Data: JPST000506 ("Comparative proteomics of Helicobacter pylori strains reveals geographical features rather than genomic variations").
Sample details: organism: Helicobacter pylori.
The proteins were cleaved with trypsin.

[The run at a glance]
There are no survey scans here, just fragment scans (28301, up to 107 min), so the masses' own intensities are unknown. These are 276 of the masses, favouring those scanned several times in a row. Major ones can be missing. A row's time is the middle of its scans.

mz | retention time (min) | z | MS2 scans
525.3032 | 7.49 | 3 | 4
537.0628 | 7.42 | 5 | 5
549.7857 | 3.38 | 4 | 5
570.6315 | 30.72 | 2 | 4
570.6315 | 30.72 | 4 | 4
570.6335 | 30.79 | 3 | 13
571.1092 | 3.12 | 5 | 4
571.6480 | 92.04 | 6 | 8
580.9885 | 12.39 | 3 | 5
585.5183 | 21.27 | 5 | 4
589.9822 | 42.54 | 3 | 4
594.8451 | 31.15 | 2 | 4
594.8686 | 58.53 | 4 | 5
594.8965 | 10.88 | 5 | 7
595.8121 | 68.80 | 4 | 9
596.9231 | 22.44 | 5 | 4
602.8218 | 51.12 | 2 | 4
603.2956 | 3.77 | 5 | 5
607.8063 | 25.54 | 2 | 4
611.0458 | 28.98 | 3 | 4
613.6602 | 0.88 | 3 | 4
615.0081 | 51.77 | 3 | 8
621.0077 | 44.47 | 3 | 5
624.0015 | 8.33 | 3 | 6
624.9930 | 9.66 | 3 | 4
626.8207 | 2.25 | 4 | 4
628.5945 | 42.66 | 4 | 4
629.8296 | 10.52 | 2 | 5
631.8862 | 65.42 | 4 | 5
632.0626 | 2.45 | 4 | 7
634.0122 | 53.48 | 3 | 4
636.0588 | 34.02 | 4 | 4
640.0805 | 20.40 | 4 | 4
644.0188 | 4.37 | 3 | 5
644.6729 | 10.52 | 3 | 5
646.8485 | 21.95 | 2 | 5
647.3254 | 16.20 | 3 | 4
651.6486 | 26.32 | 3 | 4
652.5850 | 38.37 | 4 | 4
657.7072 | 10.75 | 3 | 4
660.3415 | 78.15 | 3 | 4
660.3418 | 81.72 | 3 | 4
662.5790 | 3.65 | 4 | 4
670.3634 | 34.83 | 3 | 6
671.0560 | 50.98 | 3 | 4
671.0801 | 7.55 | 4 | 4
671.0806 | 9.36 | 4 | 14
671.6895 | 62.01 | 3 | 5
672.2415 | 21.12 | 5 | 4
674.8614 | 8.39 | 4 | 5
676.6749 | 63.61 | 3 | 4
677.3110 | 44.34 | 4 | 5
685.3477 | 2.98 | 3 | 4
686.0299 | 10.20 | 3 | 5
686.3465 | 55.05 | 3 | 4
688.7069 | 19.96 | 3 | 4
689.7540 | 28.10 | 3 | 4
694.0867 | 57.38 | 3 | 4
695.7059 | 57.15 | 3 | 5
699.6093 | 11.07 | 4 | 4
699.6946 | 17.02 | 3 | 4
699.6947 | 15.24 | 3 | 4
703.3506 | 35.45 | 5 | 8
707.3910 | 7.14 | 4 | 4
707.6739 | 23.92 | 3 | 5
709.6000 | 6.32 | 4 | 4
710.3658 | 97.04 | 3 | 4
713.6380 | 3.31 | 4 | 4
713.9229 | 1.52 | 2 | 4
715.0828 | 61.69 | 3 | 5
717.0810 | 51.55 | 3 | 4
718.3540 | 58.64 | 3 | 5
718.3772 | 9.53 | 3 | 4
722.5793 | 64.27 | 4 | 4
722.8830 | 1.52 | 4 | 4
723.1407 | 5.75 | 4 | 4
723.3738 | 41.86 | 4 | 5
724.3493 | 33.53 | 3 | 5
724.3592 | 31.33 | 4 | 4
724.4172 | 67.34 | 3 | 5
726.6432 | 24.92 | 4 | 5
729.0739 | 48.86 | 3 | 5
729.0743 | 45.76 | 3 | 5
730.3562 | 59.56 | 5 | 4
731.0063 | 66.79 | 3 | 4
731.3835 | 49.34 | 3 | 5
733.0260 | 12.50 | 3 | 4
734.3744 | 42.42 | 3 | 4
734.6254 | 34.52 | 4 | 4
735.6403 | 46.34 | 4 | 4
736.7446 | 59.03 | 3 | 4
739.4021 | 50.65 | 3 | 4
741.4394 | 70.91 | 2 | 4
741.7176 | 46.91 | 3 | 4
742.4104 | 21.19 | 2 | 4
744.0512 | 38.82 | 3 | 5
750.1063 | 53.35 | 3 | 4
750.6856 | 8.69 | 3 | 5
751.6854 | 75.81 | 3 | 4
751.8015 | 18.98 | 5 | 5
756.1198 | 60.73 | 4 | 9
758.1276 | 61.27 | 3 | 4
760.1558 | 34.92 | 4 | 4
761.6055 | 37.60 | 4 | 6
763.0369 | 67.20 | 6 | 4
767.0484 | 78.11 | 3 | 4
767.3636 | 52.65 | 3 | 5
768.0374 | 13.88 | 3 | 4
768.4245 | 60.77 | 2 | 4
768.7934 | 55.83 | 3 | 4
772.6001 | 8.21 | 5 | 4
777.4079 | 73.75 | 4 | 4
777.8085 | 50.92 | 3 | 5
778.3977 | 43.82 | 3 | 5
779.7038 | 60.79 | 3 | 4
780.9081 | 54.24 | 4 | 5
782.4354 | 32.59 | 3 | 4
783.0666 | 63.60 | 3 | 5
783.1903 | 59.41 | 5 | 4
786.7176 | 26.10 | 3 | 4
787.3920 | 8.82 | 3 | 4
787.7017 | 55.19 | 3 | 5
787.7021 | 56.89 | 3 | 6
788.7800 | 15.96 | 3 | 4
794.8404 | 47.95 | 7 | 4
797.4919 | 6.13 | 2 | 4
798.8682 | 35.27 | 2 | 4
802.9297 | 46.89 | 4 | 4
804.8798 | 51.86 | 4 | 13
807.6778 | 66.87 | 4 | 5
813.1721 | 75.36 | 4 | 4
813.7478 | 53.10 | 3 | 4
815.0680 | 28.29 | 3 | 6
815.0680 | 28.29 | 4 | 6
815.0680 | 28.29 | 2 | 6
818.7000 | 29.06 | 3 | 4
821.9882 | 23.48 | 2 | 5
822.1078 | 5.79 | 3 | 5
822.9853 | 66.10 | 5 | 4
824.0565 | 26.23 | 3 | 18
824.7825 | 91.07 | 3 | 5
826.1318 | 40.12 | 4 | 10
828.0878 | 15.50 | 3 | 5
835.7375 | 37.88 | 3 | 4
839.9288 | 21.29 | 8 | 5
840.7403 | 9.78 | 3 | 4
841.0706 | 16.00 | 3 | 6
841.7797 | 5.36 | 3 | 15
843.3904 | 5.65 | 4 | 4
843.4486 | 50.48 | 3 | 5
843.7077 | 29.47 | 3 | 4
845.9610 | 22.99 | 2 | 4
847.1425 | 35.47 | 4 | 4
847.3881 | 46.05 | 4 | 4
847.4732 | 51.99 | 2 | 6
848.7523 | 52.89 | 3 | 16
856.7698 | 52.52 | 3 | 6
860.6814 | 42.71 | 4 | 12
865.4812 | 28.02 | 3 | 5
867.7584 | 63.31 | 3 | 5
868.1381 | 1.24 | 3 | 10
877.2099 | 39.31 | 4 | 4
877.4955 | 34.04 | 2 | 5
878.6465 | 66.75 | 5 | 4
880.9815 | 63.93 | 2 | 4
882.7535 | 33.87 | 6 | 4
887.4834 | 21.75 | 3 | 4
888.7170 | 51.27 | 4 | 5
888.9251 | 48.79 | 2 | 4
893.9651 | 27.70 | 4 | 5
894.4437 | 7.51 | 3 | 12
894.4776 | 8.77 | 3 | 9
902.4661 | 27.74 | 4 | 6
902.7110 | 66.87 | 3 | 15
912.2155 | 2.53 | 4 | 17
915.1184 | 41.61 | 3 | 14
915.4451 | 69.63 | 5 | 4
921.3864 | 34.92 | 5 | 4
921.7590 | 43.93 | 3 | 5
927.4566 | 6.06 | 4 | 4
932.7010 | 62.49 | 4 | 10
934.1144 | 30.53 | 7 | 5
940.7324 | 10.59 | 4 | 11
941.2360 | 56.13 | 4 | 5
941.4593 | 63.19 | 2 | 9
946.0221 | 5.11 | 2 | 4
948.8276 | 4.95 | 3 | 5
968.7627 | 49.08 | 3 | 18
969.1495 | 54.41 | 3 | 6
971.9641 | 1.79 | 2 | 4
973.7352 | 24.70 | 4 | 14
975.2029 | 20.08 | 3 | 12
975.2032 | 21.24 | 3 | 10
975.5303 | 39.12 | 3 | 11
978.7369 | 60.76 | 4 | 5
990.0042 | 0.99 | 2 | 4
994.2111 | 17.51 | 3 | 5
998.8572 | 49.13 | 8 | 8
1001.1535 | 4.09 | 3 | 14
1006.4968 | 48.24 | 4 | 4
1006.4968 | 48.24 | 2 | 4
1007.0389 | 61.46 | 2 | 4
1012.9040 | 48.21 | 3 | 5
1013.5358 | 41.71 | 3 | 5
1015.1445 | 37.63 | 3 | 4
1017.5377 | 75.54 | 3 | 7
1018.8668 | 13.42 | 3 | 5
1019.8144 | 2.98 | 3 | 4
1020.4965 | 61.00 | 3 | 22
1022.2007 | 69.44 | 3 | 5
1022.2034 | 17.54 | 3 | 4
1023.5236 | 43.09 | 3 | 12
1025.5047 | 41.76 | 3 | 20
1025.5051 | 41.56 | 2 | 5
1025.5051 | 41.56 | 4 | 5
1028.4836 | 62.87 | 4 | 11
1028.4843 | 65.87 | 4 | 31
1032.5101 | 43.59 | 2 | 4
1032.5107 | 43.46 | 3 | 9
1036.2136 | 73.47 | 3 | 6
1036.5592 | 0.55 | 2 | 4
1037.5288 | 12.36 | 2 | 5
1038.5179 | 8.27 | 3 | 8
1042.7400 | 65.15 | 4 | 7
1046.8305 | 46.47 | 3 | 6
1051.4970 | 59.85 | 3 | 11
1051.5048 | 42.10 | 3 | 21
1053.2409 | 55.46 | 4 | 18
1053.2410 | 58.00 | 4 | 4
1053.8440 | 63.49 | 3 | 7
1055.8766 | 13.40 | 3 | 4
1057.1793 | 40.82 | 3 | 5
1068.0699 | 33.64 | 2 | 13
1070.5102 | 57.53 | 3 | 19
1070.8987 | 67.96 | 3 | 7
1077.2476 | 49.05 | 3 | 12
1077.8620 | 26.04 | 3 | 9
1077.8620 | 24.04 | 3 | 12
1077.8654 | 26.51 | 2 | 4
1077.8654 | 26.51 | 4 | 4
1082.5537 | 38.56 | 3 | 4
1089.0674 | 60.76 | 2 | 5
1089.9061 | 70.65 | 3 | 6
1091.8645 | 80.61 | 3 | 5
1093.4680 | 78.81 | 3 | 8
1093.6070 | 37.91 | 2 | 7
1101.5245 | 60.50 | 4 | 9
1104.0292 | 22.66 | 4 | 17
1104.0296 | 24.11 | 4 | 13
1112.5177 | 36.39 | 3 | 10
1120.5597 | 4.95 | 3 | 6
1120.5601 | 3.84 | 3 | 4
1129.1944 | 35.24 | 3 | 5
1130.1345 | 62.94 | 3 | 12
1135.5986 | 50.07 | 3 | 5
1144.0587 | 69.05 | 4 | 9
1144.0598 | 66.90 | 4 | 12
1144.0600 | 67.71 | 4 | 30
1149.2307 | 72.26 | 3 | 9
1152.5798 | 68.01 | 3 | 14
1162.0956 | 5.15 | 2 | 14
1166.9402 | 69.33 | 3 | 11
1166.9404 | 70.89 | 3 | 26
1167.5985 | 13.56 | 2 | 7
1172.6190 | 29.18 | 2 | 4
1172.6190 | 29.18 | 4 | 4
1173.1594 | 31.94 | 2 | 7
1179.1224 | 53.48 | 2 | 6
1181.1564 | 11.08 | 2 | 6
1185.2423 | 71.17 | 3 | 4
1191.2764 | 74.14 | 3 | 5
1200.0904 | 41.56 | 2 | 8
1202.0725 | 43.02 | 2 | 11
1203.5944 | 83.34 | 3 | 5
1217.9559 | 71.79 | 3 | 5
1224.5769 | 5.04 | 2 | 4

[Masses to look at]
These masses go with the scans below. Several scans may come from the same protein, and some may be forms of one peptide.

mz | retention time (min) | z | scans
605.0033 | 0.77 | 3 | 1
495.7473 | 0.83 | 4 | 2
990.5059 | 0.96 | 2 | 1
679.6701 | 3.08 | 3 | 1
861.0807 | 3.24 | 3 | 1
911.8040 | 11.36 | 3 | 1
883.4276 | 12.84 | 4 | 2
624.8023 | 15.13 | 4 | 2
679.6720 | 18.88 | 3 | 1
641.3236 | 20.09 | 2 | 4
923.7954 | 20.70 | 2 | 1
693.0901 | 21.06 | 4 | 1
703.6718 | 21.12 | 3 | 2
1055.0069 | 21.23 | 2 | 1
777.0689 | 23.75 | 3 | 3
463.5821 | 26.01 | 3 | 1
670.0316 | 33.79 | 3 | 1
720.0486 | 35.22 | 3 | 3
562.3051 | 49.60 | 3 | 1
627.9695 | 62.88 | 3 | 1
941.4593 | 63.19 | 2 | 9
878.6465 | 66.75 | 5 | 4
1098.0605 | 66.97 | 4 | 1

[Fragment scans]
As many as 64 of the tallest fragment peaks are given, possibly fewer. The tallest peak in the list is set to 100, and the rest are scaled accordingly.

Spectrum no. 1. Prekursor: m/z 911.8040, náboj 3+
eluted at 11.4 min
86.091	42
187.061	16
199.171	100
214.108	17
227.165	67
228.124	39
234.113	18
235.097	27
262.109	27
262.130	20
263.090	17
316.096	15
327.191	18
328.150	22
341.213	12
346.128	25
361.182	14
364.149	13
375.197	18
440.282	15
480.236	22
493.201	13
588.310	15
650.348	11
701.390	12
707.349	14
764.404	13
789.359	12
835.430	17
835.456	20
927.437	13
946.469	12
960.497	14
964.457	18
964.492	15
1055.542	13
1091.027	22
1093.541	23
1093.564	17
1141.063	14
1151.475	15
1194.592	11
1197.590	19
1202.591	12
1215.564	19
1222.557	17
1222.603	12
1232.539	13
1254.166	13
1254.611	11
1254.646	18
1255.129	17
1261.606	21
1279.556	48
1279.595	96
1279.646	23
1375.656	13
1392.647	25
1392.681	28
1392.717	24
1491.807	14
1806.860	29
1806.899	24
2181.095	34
Annotated peaks: 764.404 y(6)+, 835.430 y(7)+, 964.492 y(8)+, 1093.541 y(9)+, 1222.557 y(10)+, 1279.595 y(11)+, 1392.681 y(12)+, 1806.860 y(16)+, 1091.027 y(19)++, 1197.590 y(21)++, 946.469 y(8)-H2O+, 1375.656 y(12)-NH3+
Proposed peptides:
1. IILNVNFIGEEVLGEEEANARFEK	90%
Source protein: L-glutamate gamma-semialdehyde dehydrogenase (F7218_02085, A0A7K1NZN3)

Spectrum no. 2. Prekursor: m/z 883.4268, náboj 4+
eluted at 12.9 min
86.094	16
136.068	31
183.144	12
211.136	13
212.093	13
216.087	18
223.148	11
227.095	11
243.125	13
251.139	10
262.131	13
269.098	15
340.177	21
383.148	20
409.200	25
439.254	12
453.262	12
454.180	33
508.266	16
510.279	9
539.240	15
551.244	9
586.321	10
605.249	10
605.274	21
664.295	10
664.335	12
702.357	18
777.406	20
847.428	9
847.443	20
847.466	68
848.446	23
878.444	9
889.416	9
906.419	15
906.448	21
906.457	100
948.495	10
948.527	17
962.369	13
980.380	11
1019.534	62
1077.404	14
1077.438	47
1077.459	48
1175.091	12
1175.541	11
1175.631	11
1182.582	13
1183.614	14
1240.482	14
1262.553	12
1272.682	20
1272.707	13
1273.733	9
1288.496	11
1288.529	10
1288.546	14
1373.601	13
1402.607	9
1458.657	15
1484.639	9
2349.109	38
Annotated peaks: 847.466 y(7)+, 948.495 y(8)+, 1175.631 y(10)+, 1272.682 y(11)+, 2349.109 y(20)+, 383.148 b(3)+, 454.180 b(4)+, 551.244 b(5)+, 664.335 b(6)+, 777.406 b(7)+, 906.448 b(8)+, 1019.534 b(9)+, 510.279 b(9)++, 1182.582 b(10)+, 889.416 b(8)-NH3+, 439.254 internal-PLEV, 586.321 internal-PLEVF, 86.094 L/I immonium
Proposed peptides:
1. MHNAPILELYPEMDGRFEDPNLTPLEVFDK	90%
Source protein: a variant or close relative of L-glutamate gamma-semialdehyde dehydrogenase (F7218_02085, A0A7K1NZN3)

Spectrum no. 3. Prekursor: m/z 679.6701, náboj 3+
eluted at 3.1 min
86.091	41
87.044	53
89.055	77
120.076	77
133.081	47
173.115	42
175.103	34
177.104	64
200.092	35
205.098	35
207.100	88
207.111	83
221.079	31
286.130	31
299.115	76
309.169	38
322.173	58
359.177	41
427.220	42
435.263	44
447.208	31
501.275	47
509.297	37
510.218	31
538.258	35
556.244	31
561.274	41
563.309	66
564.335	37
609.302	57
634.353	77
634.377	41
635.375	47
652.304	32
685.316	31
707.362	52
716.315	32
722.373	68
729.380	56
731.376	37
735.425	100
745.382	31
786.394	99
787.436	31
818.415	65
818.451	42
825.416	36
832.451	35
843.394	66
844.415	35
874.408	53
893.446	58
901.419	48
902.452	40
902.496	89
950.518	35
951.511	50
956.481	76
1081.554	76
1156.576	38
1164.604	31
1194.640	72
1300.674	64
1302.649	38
Annotated peaks: 435.263 y(3)+, 634.377 y(5)+, 735.425 y(6)+, 950.518 y(8)+, 1081.554 y(9)+, 1194.640 y(10)+, 843.394 b(7)+, 956.481 b(8)+, 1302.649 b(11)+, 309.169 y(5)-NH3++, 1156.576 b(10)-H2O+
Proposed peptides:
1. (+57.02)-SFTEIHALMSQTAQLFR	25%
2. SFTEIH(+57.02)ALMSQTAQLFR	5%
3. SFTEIH(+57.02)ALMSQTAQIFR	5%
Source protein: L-glutamate gamma-semialdehyde dehydrogenase (F7218_02085, A0A7K1NZN3), if the peptide is right

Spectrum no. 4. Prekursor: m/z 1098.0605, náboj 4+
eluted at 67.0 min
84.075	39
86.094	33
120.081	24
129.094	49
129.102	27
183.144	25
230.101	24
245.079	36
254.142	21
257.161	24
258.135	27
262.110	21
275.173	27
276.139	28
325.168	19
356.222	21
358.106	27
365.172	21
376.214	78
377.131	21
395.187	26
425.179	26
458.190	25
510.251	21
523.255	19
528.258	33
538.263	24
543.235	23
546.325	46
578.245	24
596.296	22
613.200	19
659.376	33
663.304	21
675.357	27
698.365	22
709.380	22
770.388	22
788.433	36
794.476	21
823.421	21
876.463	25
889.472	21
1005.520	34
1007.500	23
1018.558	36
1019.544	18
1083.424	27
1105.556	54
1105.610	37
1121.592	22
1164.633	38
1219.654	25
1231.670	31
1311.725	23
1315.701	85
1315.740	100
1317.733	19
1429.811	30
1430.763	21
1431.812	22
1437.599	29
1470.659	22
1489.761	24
Annotated peaks: 275.173 y(2)+, 376.214 y(3)+, 546.325 y(5)+, 675.357 y(6)+, 788.433 y(7)+, 1018.558 y(9)+, 1105.556 y(10)+, 1315.701 y(12)+, 659.376 b(6)+, 1164.633 b(10)+, 1311.725 b(11)+, 129.102 y(1)-H2O+, 257.161 y(2)-H2O+, 1019.544 b(9)-NH3+, 425.179 internal-FNY, 538.263 internal-IFNY, 86.094 L/I immonium, 120.081 F immonium
Proposed peptides:
1. KVGIFNYITQFVNIHQEEEDENALKNPLSETLEGLTQK	90%
Source protein: a variant or close relative of L-glutamate gamma-semialdehyde dehydrogenase (F7218_02085, A0A7K1NZN3)

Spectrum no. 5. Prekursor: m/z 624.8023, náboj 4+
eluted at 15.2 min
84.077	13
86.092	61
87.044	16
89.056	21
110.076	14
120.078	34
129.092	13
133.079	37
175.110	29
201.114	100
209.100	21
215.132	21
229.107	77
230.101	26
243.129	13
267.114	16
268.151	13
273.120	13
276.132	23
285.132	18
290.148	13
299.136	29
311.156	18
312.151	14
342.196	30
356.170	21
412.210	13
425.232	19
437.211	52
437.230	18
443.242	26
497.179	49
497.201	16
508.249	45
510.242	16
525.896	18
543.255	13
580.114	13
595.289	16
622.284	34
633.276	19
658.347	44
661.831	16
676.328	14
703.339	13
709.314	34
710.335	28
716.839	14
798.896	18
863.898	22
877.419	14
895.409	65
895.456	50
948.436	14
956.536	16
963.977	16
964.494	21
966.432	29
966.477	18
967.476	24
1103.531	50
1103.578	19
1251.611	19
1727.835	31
Annotated peaks: 290.148 y(2)+, 437.211 y(3)+, 508.249 y(4)+, 622.284 y(5)+, 342.196 b(3)+, 443.242 b(4)+, 658.347 b(6)+, 273.120 y(2)-NH3+, 425.232 b(4)-H2O+, 120.078 F immonium
Proposed peptides:
1. DLITQSSEFQAFHASVLNAFDR	90%
Source protein: site-specific DNA-methyltransferase (adenine-specific) (RGC53_01595, A0AAW8XDU5)

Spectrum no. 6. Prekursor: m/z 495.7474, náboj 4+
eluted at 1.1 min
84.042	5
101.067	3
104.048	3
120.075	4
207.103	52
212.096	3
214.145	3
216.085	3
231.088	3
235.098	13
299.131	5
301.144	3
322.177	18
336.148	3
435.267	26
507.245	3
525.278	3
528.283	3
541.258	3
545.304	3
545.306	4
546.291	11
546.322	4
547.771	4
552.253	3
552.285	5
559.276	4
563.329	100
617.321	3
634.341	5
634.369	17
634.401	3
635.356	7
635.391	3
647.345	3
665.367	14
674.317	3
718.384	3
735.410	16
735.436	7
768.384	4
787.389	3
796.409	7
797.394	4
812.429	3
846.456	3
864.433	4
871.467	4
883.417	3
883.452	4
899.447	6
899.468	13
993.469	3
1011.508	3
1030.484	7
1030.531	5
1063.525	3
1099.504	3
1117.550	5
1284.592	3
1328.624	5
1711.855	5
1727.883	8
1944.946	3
Annotated peaks: 435.267 y(3)+, 563.329 y(4)+, 634.369 y(5)+, 735.410 y(6)+, 899.468 b(8)+, 1030.484 b(9)+, 1117.550 b(10)+, 559.276 b(10)++, 718.384 y(6)-NH3+, 846.456 y(7)-NH3+, 1063.525 y(9)-H2O+, 1727.883 y(15)-H2O+, 864.433 y(15)-H2O++, 1099.504 b(10)-H2O+, 1328.624 b(12)-H2O+, 871.467 a(8)+
Proposed peptides:
1. SFTEIHALMSQTAQLFR	45%
2. SFTEIHALMSQTAQIFR	45%
These differ only by I and L, which have the same mass.
Source protein: L-glutamate gamma-semialdehyde dehydrogenase (F7218_02085, A0A7K1NZN3)

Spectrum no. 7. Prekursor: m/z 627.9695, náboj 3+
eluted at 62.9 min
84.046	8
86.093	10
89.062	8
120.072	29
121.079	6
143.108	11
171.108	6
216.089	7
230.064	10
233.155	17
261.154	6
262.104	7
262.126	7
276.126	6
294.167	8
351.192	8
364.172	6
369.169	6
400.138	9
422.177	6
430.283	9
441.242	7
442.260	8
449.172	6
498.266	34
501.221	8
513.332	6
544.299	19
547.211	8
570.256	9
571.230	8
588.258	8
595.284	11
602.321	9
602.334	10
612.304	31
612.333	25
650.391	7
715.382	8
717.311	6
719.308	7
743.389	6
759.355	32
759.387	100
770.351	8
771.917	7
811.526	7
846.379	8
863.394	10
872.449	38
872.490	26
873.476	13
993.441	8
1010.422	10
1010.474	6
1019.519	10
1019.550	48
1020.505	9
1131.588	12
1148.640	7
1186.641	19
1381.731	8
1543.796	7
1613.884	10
Annotated peaks: 498.266 y(4)+, 612.304 y(5)+, 759.387 y(6)+, 872.449 y(7)+, 1019.550 y(8)+, 501.221 b(5)+, 588.258 b(6)+, 863.394 b(8)+, 1010.474 b(9)+, 595.284 y(5)-NH3+, 570.256 b(6)-H2O+, 571.230 b(6)-NH3+, 717.311 b(7)-H2O+, 846.379 b(8)-NH3+, 993.441 b(9)-NH3+, 86.093 L/I immonium
Proposed peptides:
1. AVDNTSFQFLFNFGFK	90%
Source protein: Outer membrane protein (F7218_01095, A0A7K1NYL6)

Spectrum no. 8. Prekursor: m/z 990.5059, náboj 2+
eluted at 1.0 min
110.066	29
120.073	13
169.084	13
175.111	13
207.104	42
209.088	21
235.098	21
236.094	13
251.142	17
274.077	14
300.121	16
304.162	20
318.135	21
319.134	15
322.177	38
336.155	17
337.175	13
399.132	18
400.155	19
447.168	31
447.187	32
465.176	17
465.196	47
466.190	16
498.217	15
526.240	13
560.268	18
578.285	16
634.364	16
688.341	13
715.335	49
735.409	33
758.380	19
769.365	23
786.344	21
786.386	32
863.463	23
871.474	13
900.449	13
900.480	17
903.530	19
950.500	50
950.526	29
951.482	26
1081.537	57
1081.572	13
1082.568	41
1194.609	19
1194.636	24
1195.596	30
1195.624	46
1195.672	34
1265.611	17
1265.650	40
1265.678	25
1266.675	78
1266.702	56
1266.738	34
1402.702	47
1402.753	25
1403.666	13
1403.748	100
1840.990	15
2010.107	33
Annotated peaks: 634.364 y(5)+, 735.409 y(6)+, 863.463 y(7)+, 950.500 y(8)+, 1081.537 y(9)+, 1194.636 y(10)+, 1265.678 y(11)+, 1402.702 y(12)+, 336.155 b(3)+, 465.196 b(4)+, 578.285 b(5)+, 715.335 b(6)+, 786.386 b(7)+, 447.187 b(4)-H2O+, 560.268 b(5)-H2O+, 758.380 a(7)+
Proposed peptides:
1. SFTEIHALMSQTAQLFR	50%
2. SFTEIHALMSQTAQIFR	50%
These differ only by I and L, which have the same mass.
Source protein: L-glutamate gamma-semialdehyde dehydrogenase (F7218_02085, A0A7K1NZN3)

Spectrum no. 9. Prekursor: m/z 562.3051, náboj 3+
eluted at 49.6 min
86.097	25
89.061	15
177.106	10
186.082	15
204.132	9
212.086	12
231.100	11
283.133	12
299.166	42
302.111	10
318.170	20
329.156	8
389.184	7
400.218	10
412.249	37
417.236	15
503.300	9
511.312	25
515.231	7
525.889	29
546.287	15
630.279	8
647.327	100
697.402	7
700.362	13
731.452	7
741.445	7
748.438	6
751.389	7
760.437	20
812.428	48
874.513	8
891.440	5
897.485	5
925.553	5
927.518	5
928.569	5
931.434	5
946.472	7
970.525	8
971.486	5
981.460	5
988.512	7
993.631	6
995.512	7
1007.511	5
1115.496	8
Annotated peaks: 204.132 y(2)+, 318.170 y(3)+, 417.236 y(4)+, 546.287 y(5)+, 647.327 y(6)+, 988.512 y(9)+, 186.082 b(2)+, 299.166 b(3)+, 412.249 b(4)+, 511.312 b(5)+, 697.402 b(6)+, 812.428 b(7)+, 400.218 y(4)-NH3+, 970.525 y(9)-H2O+, 971.486 y(9)-NH3+, 302.111 internal-WD, 86.097 L/I immonium
Proposed peptides:
1. (+57.02)-AGILVWDLITEVNGK	75%
Source protein: HtrA (htrA, A0A5P6A7E8), if the peptide is right

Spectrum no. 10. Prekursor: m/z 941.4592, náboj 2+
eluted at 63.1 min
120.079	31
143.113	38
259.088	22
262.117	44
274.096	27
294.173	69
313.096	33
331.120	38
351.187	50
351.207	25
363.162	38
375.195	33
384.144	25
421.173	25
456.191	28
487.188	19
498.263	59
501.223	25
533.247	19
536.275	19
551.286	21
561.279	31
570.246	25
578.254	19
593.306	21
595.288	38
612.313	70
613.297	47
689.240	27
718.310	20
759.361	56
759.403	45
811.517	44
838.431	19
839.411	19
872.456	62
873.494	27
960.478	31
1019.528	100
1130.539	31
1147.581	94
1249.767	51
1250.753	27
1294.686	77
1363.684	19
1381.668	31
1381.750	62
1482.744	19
Same neutral mass as scan 7, in a different charge state and at about the same time. The peaks in common include that scan's b(5)+, y(4)+, y(5)+, y(7)+ and y(8)+.
Annotated peaks: 294.173 y(2)+, 351.207 y(3)+, 498.263 y(4)+, 612.313 y(5)+, 759.361 y(6)+, 872.456 y(7)+, 1019.528 y(8)+, 1147.581 y(9)+, 1294.686 y(10)+, 1381.668 y(11)+, 1482.744 y(12)+, 501.223 b(5)+, 595.288 y(5)-NH3+, 1130.539 y(9)-NH3+, 1363.684 y(11)-H2O+, 570.246 b(6)-H2O+, 718.310 b(7)-NH3+, 331.120 internal-DNT, 363.162 internal-SFQ, 120.079 F immonium
Proposed peptides:
1. AVDNTSFQFLFNFGFK	99%
Source protein: Outer membrane protein (F7218_01095, A0A7K1NYL6)

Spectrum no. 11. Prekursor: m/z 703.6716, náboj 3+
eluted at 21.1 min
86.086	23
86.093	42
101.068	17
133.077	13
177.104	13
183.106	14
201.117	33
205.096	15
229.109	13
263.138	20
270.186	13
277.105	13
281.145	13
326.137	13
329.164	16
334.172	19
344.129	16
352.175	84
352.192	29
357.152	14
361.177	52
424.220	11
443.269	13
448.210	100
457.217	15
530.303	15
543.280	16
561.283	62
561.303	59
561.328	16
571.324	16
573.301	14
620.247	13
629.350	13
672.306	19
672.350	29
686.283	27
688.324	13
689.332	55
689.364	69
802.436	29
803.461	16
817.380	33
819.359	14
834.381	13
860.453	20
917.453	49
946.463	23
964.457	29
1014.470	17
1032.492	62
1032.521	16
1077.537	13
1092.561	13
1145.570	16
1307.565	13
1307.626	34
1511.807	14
Annotated peaks: 361.177 y(3)+, 448.210 y(4)+, 561.303 y(5)+, 689.364 y(6)+, 802.436 y(7)+, 917.453 y(8)+, 1032.492 y(9)+, 1145.570 y(10)+, 834.381 y(14)++, 573.301 b(5)+, 688.324 b(6)+, 817.380 b(7)+, 964.457 b(8)+, 1077.537 b(9)+, 1307.565 b(11)+, 543.280 y(5)-H2O+, 1014.470 y(9)-H2O+, 86.093 L/I immonium
Proposed peptides:
1. LSLQMDEFLDDLQLSGER	99%
Source protein: Peptidase M23 (BB406_00640, A0AAE5U8J6)

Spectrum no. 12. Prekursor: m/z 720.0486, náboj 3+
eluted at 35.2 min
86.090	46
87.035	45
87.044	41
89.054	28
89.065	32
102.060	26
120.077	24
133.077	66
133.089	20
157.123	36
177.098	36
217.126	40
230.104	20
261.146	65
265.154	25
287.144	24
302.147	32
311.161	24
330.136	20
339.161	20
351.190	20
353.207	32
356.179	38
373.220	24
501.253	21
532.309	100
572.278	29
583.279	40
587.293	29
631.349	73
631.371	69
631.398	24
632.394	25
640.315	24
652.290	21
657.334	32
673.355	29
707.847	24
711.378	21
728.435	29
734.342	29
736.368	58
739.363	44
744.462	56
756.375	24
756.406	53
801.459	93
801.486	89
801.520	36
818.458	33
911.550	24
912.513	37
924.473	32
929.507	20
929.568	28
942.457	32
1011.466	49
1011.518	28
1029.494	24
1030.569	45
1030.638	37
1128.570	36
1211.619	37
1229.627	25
Annotated peaks: 532.309 y(5)+, 631.371 y(6)+, 744.462 y(7)+, 801.486 y(8)+, 1030.569 y(10)+, 657.334 b(7)+, 756.406 b(8)+, 942.457 b(10)+, 1029.494 b(11)+, 1128.570 b(12)+, 1229.627 b(13)+, 912.513 y(9)-NH3+, 339.161 b(4)-NH3+, 583.279 b(6)-NH3+, 640.315 b(7)-NH3+, 739.363 b(8)-NH3+, 924.473 b(10)-H2O+, 1211.619 b(13)-H2O+
Proposed peptides:
1. AIGNPFGVGESVTQGIVSALNK	90%
Source protein: HtrA (htrA, A0A5P6A7E8)

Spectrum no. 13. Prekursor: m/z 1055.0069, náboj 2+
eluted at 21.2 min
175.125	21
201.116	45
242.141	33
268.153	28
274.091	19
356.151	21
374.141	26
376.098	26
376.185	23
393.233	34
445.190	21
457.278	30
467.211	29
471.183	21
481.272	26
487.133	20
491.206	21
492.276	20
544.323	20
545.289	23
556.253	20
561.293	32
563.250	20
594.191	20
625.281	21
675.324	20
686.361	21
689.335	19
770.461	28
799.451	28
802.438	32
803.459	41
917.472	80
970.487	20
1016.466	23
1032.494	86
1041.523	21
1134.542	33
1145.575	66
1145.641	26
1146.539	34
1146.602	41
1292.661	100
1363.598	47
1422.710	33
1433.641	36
The same neutral mass as scan 11, in a different charge state and at about the same time. The peaks in common include scan 11's y(5)+, y(7)+, y(8)+, y(9)+ and y(10)+.
Annotated peaks: 561.293 y(5)+, 802.438 y(7)+, 917.472 y(8)+, 1032.494 y(9)+, 1145.575 y(10)+, 1292.661 y(11)+, 376.185 internal-FLD
Proposed peptides:
1. LSLQMDEFLDDLQLSGER	90%
Source protein: Peptidase M23 (BB406_00640, A0AAE5U8J6)

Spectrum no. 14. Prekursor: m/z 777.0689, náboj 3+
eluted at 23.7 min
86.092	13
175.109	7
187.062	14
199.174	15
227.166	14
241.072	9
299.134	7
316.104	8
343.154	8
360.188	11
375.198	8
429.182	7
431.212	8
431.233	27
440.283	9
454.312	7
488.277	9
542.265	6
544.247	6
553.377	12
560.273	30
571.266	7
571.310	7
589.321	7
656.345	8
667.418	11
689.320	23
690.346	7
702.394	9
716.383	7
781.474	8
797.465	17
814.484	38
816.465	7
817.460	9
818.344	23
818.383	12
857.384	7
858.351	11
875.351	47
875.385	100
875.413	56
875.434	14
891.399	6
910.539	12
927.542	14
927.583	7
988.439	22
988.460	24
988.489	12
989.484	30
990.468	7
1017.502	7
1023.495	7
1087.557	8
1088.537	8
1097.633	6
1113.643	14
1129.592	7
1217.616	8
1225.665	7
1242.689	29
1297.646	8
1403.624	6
Compared with scan 1, this peptide measures about 404.21 Da lighter. Moved by the same mass: that scan's y(7)+ to 431.233 (y(4)+ here), y(8)+ to 560.273 (y(5)+ here), y(9)+ to 689.320 (y(6)+ here), y(11)+ to 875.385 (y(8)+ here), y(12)+ to 988.460 (y(9)+ here).
Annotated peaks: 431.233 y(4)+, 560.273 y(5)+, 689.320 y(6)+, 875.385 y(8)+, 988.460 y(9)+, 1087.557 y(10)+, 553.377 b(5)+, 667.418 b(6)+, 814.484 b(7)+, 927.583 b(8)+, 1113.643 b(10)+, 1242.689 b(11)+, 542.265 y(5)-H2O+, 857.384 y(8)-H2O+, 858.351 y(8)-NH3+, 797.465 b(7)-NH3+, 910.539 b(8)-NH3+, 1225.665 b(11)-NH3+
Proposed peptides:
1. IILNVNFIGEEVLGEEEANAR	99%
Source protein: L-glutamate gamma-semialdehyde dehydrogenase (F7218_02085, A0A7K1NZN3)

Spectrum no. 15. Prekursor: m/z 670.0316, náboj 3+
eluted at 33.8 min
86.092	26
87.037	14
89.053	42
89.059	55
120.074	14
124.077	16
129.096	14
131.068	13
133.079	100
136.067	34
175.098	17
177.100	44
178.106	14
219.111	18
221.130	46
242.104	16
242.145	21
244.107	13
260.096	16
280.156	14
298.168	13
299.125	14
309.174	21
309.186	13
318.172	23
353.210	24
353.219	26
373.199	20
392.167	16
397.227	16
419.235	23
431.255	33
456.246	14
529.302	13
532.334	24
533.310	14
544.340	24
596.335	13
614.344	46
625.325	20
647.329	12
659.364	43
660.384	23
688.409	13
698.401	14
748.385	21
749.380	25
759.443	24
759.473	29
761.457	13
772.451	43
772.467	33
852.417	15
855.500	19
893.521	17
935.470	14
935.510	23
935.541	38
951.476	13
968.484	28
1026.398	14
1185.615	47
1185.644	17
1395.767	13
Annotated peaks: 419.235 y(3)+, 748.385 y(6)+, 968.484 y(8)+, 625.325 y(11)++, 688.409 b(5)+, 759.443 b(6)+
Proposed peptides:
1. KWLFLAPLAGYTDLPFR	90%
Source protein: Probable tRNA-dihydrouridine synthase (dus, O25427)
Likely interfering peptide: LQTSAIPLSYYLDILGNK, 3+, precursor 670.36. Ions: 242.145 b(2)+, 318.172 y(3)+, 431.255 y(4)+, 544.340 y(5)+, 614.344 b(6)+, 659.364 y(6)+, 772.451 y(7)+, 935.510 y(8)+

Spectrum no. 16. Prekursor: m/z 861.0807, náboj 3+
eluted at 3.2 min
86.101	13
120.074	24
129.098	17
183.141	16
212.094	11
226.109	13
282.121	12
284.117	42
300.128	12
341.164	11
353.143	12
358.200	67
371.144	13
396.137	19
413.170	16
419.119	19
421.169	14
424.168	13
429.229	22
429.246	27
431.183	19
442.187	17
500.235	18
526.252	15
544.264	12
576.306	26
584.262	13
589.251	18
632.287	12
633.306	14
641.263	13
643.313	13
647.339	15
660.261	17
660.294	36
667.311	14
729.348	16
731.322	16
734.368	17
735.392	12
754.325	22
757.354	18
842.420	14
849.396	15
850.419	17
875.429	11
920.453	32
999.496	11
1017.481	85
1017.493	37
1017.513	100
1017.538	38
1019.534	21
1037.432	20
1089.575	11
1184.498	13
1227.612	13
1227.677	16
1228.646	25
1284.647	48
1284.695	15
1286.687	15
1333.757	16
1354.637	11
Annotated peaks: 358.200 y(3)+, 429.246 y(4)+, 576.306 y(5)+, 647.339 y(6)+, 734.368 y(7)+, 849.396 y(8)+, 920.453 y(9)+, 1017.493 y(10)+, 1227.612 y(12)+, 1284.647 y(13)+, 431.183 b(4)+, 544.264 b(5)+, 1037.432 b(9)+, 1184.498 b(10)+, 999.496 y(10)-H2O+, 500.235 y(10)-H2O++, 413.170 b(4)-H2O+, 526.252 b(5)-H2O+, 584.262 b(6)-NH3+, 731.322 b(7)-NH3+, 421.169 internal-DSAF, 442.187 internal-PADSA, 589.251 internal-PADSAF
Proposed peptides:
1. SNQTLGFEC(+57.02)FLGPLPADSAFAPNK	99%
Source protein: 4-hydroxythreonine-4-phosphate dehydrogenase (pdxA, O26103)

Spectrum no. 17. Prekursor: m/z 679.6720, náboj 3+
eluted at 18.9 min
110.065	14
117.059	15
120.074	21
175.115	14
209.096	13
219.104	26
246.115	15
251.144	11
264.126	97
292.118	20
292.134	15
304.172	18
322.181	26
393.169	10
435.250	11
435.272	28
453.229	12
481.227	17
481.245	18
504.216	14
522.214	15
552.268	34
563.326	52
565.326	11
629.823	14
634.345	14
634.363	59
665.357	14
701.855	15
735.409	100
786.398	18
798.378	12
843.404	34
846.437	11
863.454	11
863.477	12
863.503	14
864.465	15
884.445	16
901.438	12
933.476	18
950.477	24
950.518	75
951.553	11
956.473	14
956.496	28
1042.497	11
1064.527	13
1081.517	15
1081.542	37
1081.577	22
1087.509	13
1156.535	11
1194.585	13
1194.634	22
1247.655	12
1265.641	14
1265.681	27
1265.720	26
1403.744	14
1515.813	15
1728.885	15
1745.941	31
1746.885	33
Annotated peaks: 322.181 y(2)+, 435.272 y(3)+, 563.326 y(4)+, 634.363 y(5)+, 735.409 y(6)+, 863.477 y(7)+, 950.518 y(8)+, 1081.542 y(9)+, 1194.634 y(10)+, 1265.681 y(11)+, 701.855 y(12)++, 1515.813 y(13)+, 292.134 b(2)+, 393.169 b(3)+, 522.214 b(4)+, 843.404 b(7)+, 956.473 b(8)+, 1087.509 b(9)+, 846.437 y(7)-NH3+, 933.476 y(8)-NH3+, 1064.527 y(9)-NH3+, 1247.655 y(11)-H2O+, 1728.885 y(15)-NH3+, 864.465 y(15)-H2O++, 504.216 b(4)-H2O+, 1156.535 b(10)-H2O+
Proposed peptides:
1. (+57.02)-SFTEIHALMSQTAQLFR	35%
2. (+57.02)-SFTEIHALMSQTAQIFR	35%
These differ only by I and L, which have the same mass.
Source protein: L-glutamate gamma-semialdehyde dehydrogenase (F7218_02085, A0A7K1NZN3), if the peptide is right

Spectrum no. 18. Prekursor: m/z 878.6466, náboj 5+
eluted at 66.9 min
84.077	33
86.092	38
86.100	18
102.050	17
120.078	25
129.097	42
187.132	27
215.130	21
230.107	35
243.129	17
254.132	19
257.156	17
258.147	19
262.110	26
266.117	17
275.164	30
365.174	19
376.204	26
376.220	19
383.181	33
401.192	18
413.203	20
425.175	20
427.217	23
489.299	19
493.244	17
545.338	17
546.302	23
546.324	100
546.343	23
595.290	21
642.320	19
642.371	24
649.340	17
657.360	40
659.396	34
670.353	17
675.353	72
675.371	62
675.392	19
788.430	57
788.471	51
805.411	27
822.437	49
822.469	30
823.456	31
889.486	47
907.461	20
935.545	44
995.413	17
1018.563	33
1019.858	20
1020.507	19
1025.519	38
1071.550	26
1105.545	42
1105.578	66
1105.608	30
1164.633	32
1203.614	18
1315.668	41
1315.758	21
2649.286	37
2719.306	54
The same neutral mass as scan 4, in a different charge state and at about the same time. Recurring here: that scan's b(10)+, y(3)+, y(5)+, y(6)+ and y(10)+.
Annotated peaks: 376.220 y(3)+, 489.299 y(4)+, 546.324 y(5)+, 675.371 y(6)+, 889.486 y(8)+, 1105.578 y(10)+, 545.338 b(5)+, 659.396 b(6)+, 822.437 b(7)+, 935.545 b(8)+, 1164.633 b(10)+, 2719.306 b(23)+, 1025.519 b(26)+++, 258.147 y(2)-NH3+, 657.360 y(6)-H2O+, 642.371 b(6)-NH3+, 805.411 b(7)-NH3+, 1018.563 b(9)-H2O+, 427.217 internal-PLSE
Proposed peptides:
1. KVGIFNYITQFVNIHQEEEDENALKNPLSETLEGLTQK	90%
Source protein: a variant or close relative of L-glutamate gamma-semialdehyde dehydrogenase (F7218_02085, A0A7K1NZN3)

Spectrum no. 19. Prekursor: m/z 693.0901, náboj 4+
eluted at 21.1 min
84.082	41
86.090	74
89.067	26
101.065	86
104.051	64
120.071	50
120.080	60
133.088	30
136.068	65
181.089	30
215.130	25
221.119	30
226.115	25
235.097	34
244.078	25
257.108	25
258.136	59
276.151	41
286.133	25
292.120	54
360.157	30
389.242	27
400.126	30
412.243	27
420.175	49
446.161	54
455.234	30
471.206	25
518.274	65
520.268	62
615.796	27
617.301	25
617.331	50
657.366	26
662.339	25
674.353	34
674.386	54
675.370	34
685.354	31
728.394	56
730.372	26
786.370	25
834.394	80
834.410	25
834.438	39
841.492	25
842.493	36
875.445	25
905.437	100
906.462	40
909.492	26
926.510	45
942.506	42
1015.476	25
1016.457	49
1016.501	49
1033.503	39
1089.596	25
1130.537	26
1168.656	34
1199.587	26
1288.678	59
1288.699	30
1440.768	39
Annotated peaks: 276.151 y(2)+, 389.242 y(3)+, 518.274 y(4)+, 674.386 y(6)+, 834.410 y(7)+, 905.437 y(8)+, 1033.503 y(9)+, 875.445 b(7)+, 1089.596 b(9)+, 1288.678 b(11)+, 1015.476 y(9)-H2O+, 1016.457 y(9)-NH3+, 1440.768 b(13)-H2O+, 84.082 K-NH3 immonium, 104.051 M immonium, 120.080 F immonium
Proposed peptides:
1. YQQIADRITQALGFMQAC(+57.02)GVEIEK	90%
Source protein: Phospho-2-dehydro-3-deoxyheptonate aldolase (RGC53_02230, A0AAW8XEU9)

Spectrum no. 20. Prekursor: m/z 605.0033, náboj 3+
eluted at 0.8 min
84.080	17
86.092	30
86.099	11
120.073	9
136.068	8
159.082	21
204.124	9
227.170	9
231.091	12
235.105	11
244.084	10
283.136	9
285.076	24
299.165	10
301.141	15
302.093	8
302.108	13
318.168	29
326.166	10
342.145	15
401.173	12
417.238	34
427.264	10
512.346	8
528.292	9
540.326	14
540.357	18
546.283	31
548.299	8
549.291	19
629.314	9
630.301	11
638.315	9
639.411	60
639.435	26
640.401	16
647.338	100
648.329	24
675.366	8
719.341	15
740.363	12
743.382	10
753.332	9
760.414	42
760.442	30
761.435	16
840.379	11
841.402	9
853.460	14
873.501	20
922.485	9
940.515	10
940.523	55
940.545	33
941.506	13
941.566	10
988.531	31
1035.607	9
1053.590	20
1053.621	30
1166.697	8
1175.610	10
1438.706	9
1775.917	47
Annotated peaks: 417.238 y(4)+, 546.283 y(5)+, 647.338 y(6)+, 760.414 y(7)+, 873.501 y(8)+, 988.531 y(9)+, 427.264 b(4)+, 540.357 b(5)+, 639.411 b(6)+, 940.523 b(8)+, 1053.621 b(9)+, 1166.697 b(10)+, 629.314 y(6)-H2O+, 630.301 y(6)-NH3+, 743.382 y(7)-NH3+, 1035.607 b(9)-H2O+, 84.080 K-NH3 immonium
Proposed peptides:
1. K(+57.02)AGILVWDLITEVNGK	45%
2. (+57.02)-KAGILVWDLITEVNGK	15%
These differ only in where the modification sits.
Source protein: HtrA (htrA, A0A5P6A7E8), if the peptide is right

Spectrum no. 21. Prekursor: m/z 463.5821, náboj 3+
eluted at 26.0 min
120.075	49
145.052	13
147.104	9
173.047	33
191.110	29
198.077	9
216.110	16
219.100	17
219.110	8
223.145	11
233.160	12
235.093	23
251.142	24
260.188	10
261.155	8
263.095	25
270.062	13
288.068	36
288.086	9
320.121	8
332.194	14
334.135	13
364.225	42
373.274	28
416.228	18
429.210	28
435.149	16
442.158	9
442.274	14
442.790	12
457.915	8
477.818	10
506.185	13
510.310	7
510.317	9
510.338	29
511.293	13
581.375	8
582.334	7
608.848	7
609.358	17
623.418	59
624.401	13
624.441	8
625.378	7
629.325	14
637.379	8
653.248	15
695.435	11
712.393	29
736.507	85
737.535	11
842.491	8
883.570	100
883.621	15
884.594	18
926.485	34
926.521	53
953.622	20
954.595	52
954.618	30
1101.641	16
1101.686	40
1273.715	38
Annotated peaks: 373.274 y(3)+, 510.338 y(4)+, 623.418 y(5)+, 736.507 y(6)+, 883.570 y(7)+, 954.618 y(8)+, 477.818 y(8)++, 1101.686 y(9)+, 608.848 y(10)++, 1273.715 y(11)+, 637.379 y(11)++, 288.086 b(3)+, 435.149 b(4)+, 506.185 b(5)+, 653.248 b(6)+, 457.915 precursor-NH3+++, 320.121 internal-GDF, 332.194 internal-AFL
Proposed peptides:
1. N(+0.98)GDFAFLLHIIK	98%
Source protein: site-specific DNA-methyltransferase (adenine-specific) (RGC53_01595, A0AAW8XDU5)

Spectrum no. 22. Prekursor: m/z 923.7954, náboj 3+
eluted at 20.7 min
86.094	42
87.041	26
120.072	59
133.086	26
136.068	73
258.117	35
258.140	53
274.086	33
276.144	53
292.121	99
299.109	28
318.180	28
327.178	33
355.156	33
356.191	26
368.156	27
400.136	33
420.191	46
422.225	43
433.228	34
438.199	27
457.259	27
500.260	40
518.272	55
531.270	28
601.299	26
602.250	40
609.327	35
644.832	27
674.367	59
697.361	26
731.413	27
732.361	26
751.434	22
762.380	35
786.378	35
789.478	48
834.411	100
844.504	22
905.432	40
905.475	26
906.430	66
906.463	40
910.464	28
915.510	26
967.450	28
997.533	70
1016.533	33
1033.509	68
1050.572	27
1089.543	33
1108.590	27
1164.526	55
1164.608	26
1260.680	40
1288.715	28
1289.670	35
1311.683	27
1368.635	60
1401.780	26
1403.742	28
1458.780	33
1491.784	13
The same neutral mass as scan 19, in a different charge state and at about the same time. Shared peaks include that scan's y(4)+, y(7)+, y(8)+ and y(9)+.
Annotated peaks: 518.272 y(4)+, 674.367 y(6)+, 834.411 y(7)+, 905.432 y(8)+, 1033.509 y(9)+, 1164.526 y(10)+, 1368.635 y(12)+, 420.191 b(3)+, 609.327 b(10)++, 644.832 b(11)++, 1458.780 b(13)+, 258.140 y(2)-H2O+, 732.361 y(13)-H2O++, 86.094 L/I immonium
Proposed peptides:
1. YQQIADRITQALGFMQAC(+57.02)GVEIEK	90%
Source protein: Phospho-2-dehydro-3-deoxyheptonate aldolase (RGC53_02230, A0AAW8XEU9)

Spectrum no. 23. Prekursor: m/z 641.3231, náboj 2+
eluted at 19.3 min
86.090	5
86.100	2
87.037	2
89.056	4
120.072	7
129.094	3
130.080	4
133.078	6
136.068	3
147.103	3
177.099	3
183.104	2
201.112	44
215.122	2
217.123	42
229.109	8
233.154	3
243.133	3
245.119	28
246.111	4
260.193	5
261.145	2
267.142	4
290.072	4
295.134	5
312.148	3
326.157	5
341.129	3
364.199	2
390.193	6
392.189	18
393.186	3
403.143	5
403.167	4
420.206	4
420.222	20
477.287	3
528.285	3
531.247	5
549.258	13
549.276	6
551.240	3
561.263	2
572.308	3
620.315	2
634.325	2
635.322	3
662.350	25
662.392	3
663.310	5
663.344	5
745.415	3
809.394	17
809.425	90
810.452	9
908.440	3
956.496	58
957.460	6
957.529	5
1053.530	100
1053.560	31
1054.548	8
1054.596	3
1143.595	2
Annotated peaks: 260.193 y(2)+, 420.222 y(3)+, 549.276 y(4)+, 662.350 y(5)+, 809.425 y(6)+, 956.496 y(7)+, 1053.530 y(8)+, 620.315 b(5)+, 243.133 internal-LE, 403.167 internal-LEC(+57.02), 634.325 internal-PFFLE
Proposed peptides:
1. DLPFFLEC(+57.02)LK	99%
Source protein: a variant or close relative of L-glutamate gamma-semialdehyde dehydrogenase (F7218_02085, A0A7K1NZN3)

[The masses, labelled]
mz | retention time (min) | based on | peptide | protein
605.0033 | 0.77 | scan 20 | K(+57.02)AGILVWDLITEVNGK (only a guess) | htrA, if the peptide is right
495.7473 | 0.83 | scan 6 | SFTEIHALMSQTAQLFR (I or L uncertain) | L-glutamate gamma-semialdehyde dehydrogenase (A0A7K1NZN3)
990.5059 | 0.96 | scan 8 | SFTEIHALMSQTAQLFR (I or L uncertain) | L-glutamate gamma-semialdehyde dehydrogenase (A0A7K1NZN3)
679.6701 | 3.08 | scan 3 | (+57.02)-SFTEIHALMSQTAQLFR (only a guess) | L-glutamate gamma-semialdehyde dehydrogenase (A0A7K1NZN3), if the peptide is right
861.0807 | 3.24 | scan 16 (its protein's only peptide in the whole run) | SNQTLGFEC(+57.02)FLGPLPADSAFAPNK | pdxA (rests on one peptide)
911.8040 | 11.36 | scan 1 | IILNVNFIGEEVLGEEEANARFEK | L-glutamate gamma-semialdehyde dehydrogenase (A0A7K1NZN3)
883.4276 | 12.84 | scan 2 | MHNAPILELYPEMDGRFEDPNLTPLEVFDK | a variant or close relative of L-glutamate gamma-semialdehyde dehydrogenase (A0A7K1NZN3)
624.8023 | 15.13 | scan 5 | DLITQSSEFQAFHASVLNAFDR | site-specific DNA-methyltransferase (adenine-specific) (A0AAW8XDU5)
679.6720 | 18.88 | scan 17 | (+57.02)-SFTEIHALMSQTAQLFR (only a guess) | L-glutamate gamma-semialdehyde dehydrogenase (A0A7K1NZN3), if the peptide is right
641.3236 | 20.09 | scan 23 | DLPFFLEC(+57.02)LK | a variant or close relative of L-glutamate gamma-semialdehyde dehydrogenase (A0A7K1NZN3)
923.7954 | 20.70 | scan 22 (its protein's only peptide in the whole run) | YQQIADRITQALGFMQAC(+57.02)GVEIEK | Phospho-2-dehydro-3-deoxyheptonate aldolase (A0AAW8XEU9) (rests on one peptide)
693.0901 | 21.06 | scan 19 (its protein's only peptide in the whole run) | YQQIADRITQALGFMQAC(+57.02)GVEIEK | Phospho-2-dehydro-3-deoxyheptonate aldolase (A0AAW8XEU9) (rests on one peptide)
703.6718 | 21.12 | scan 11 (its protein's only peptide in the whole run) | LSLQMDEFLDDLQLSGER | Peptidase M23 (A0AAE5U8J6) (rests on one peptide)
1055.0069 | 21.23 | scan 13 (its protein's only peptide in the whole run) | LSLQMDEFLDDLQLSGER | Peptidase M23 (A0AAE5U8J6) (rests on one peptide)
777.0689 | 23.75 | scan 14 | IILNVNFIGEEVLGEEEANAR | L-glutamate gamma-semialdehyde dehydrogenase (A0A7K1NZN3)
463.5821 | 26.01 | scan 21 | N(+0.98)GDFAFLLHIIK | site-specific DNA-methyltransferase (adenine-specific) (A0AAW8XDU5)
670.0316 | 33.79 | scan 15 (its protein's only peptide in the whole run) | KWLFLAPLAGYTDLPFR | dus (rests on one peptide)
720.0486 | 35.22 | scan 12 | AIGNPFGVGESVTQGIVSALNK | htrA
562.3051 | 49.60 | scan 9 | (+57.02)-AGILVWDLITEVNGK (uncertain) | htrA, if the peptide is right
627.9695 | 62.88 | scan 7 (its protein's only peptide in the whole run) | AVDNTSFQFLFNFGFK | Outer membrane protein (A0A7K1NYL6) (rests on one peptide)
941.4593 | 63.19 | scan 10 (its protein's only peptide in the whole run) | AVDNTSFQFLFNFGFK | Outer membrane protein (A0A7K1NYL6) (rests on one peptide)
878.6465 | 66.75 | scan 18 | KVGIFNYITQFVNIHQEEEDENALKNPLSETLEGLTQK | a variant or close relative of L-glutamate gamma-semialdehyde dehydrogenase (A0A7K1NZN3)
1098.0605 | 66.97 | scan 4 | KVGIFNYITQFVNIHQEEEDENALKNPLSETLEGLTQK | a variant or close relative of L-glutamate gamma-semialdehyde dehydrogenase (A0A7K1NZN3)

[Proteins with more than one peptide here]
- Scans 1, 2, 4, 6, 8, 14, 18 and 23: 6 peptides of L-glutamate gamma-semialdehyde dehydrogenase (F7218_02085, A0A7K1NZN3) or of its close relatives. Scans 3 and 17 may belong here too.
- Scans 5 and 21: 2 peptides of site-specific DNA-methyltransferase (adenine-specific) (RGC53_01595, A0AAW8XDU5). These scans cover residues 309-320 and 516-537 of its 821 residues.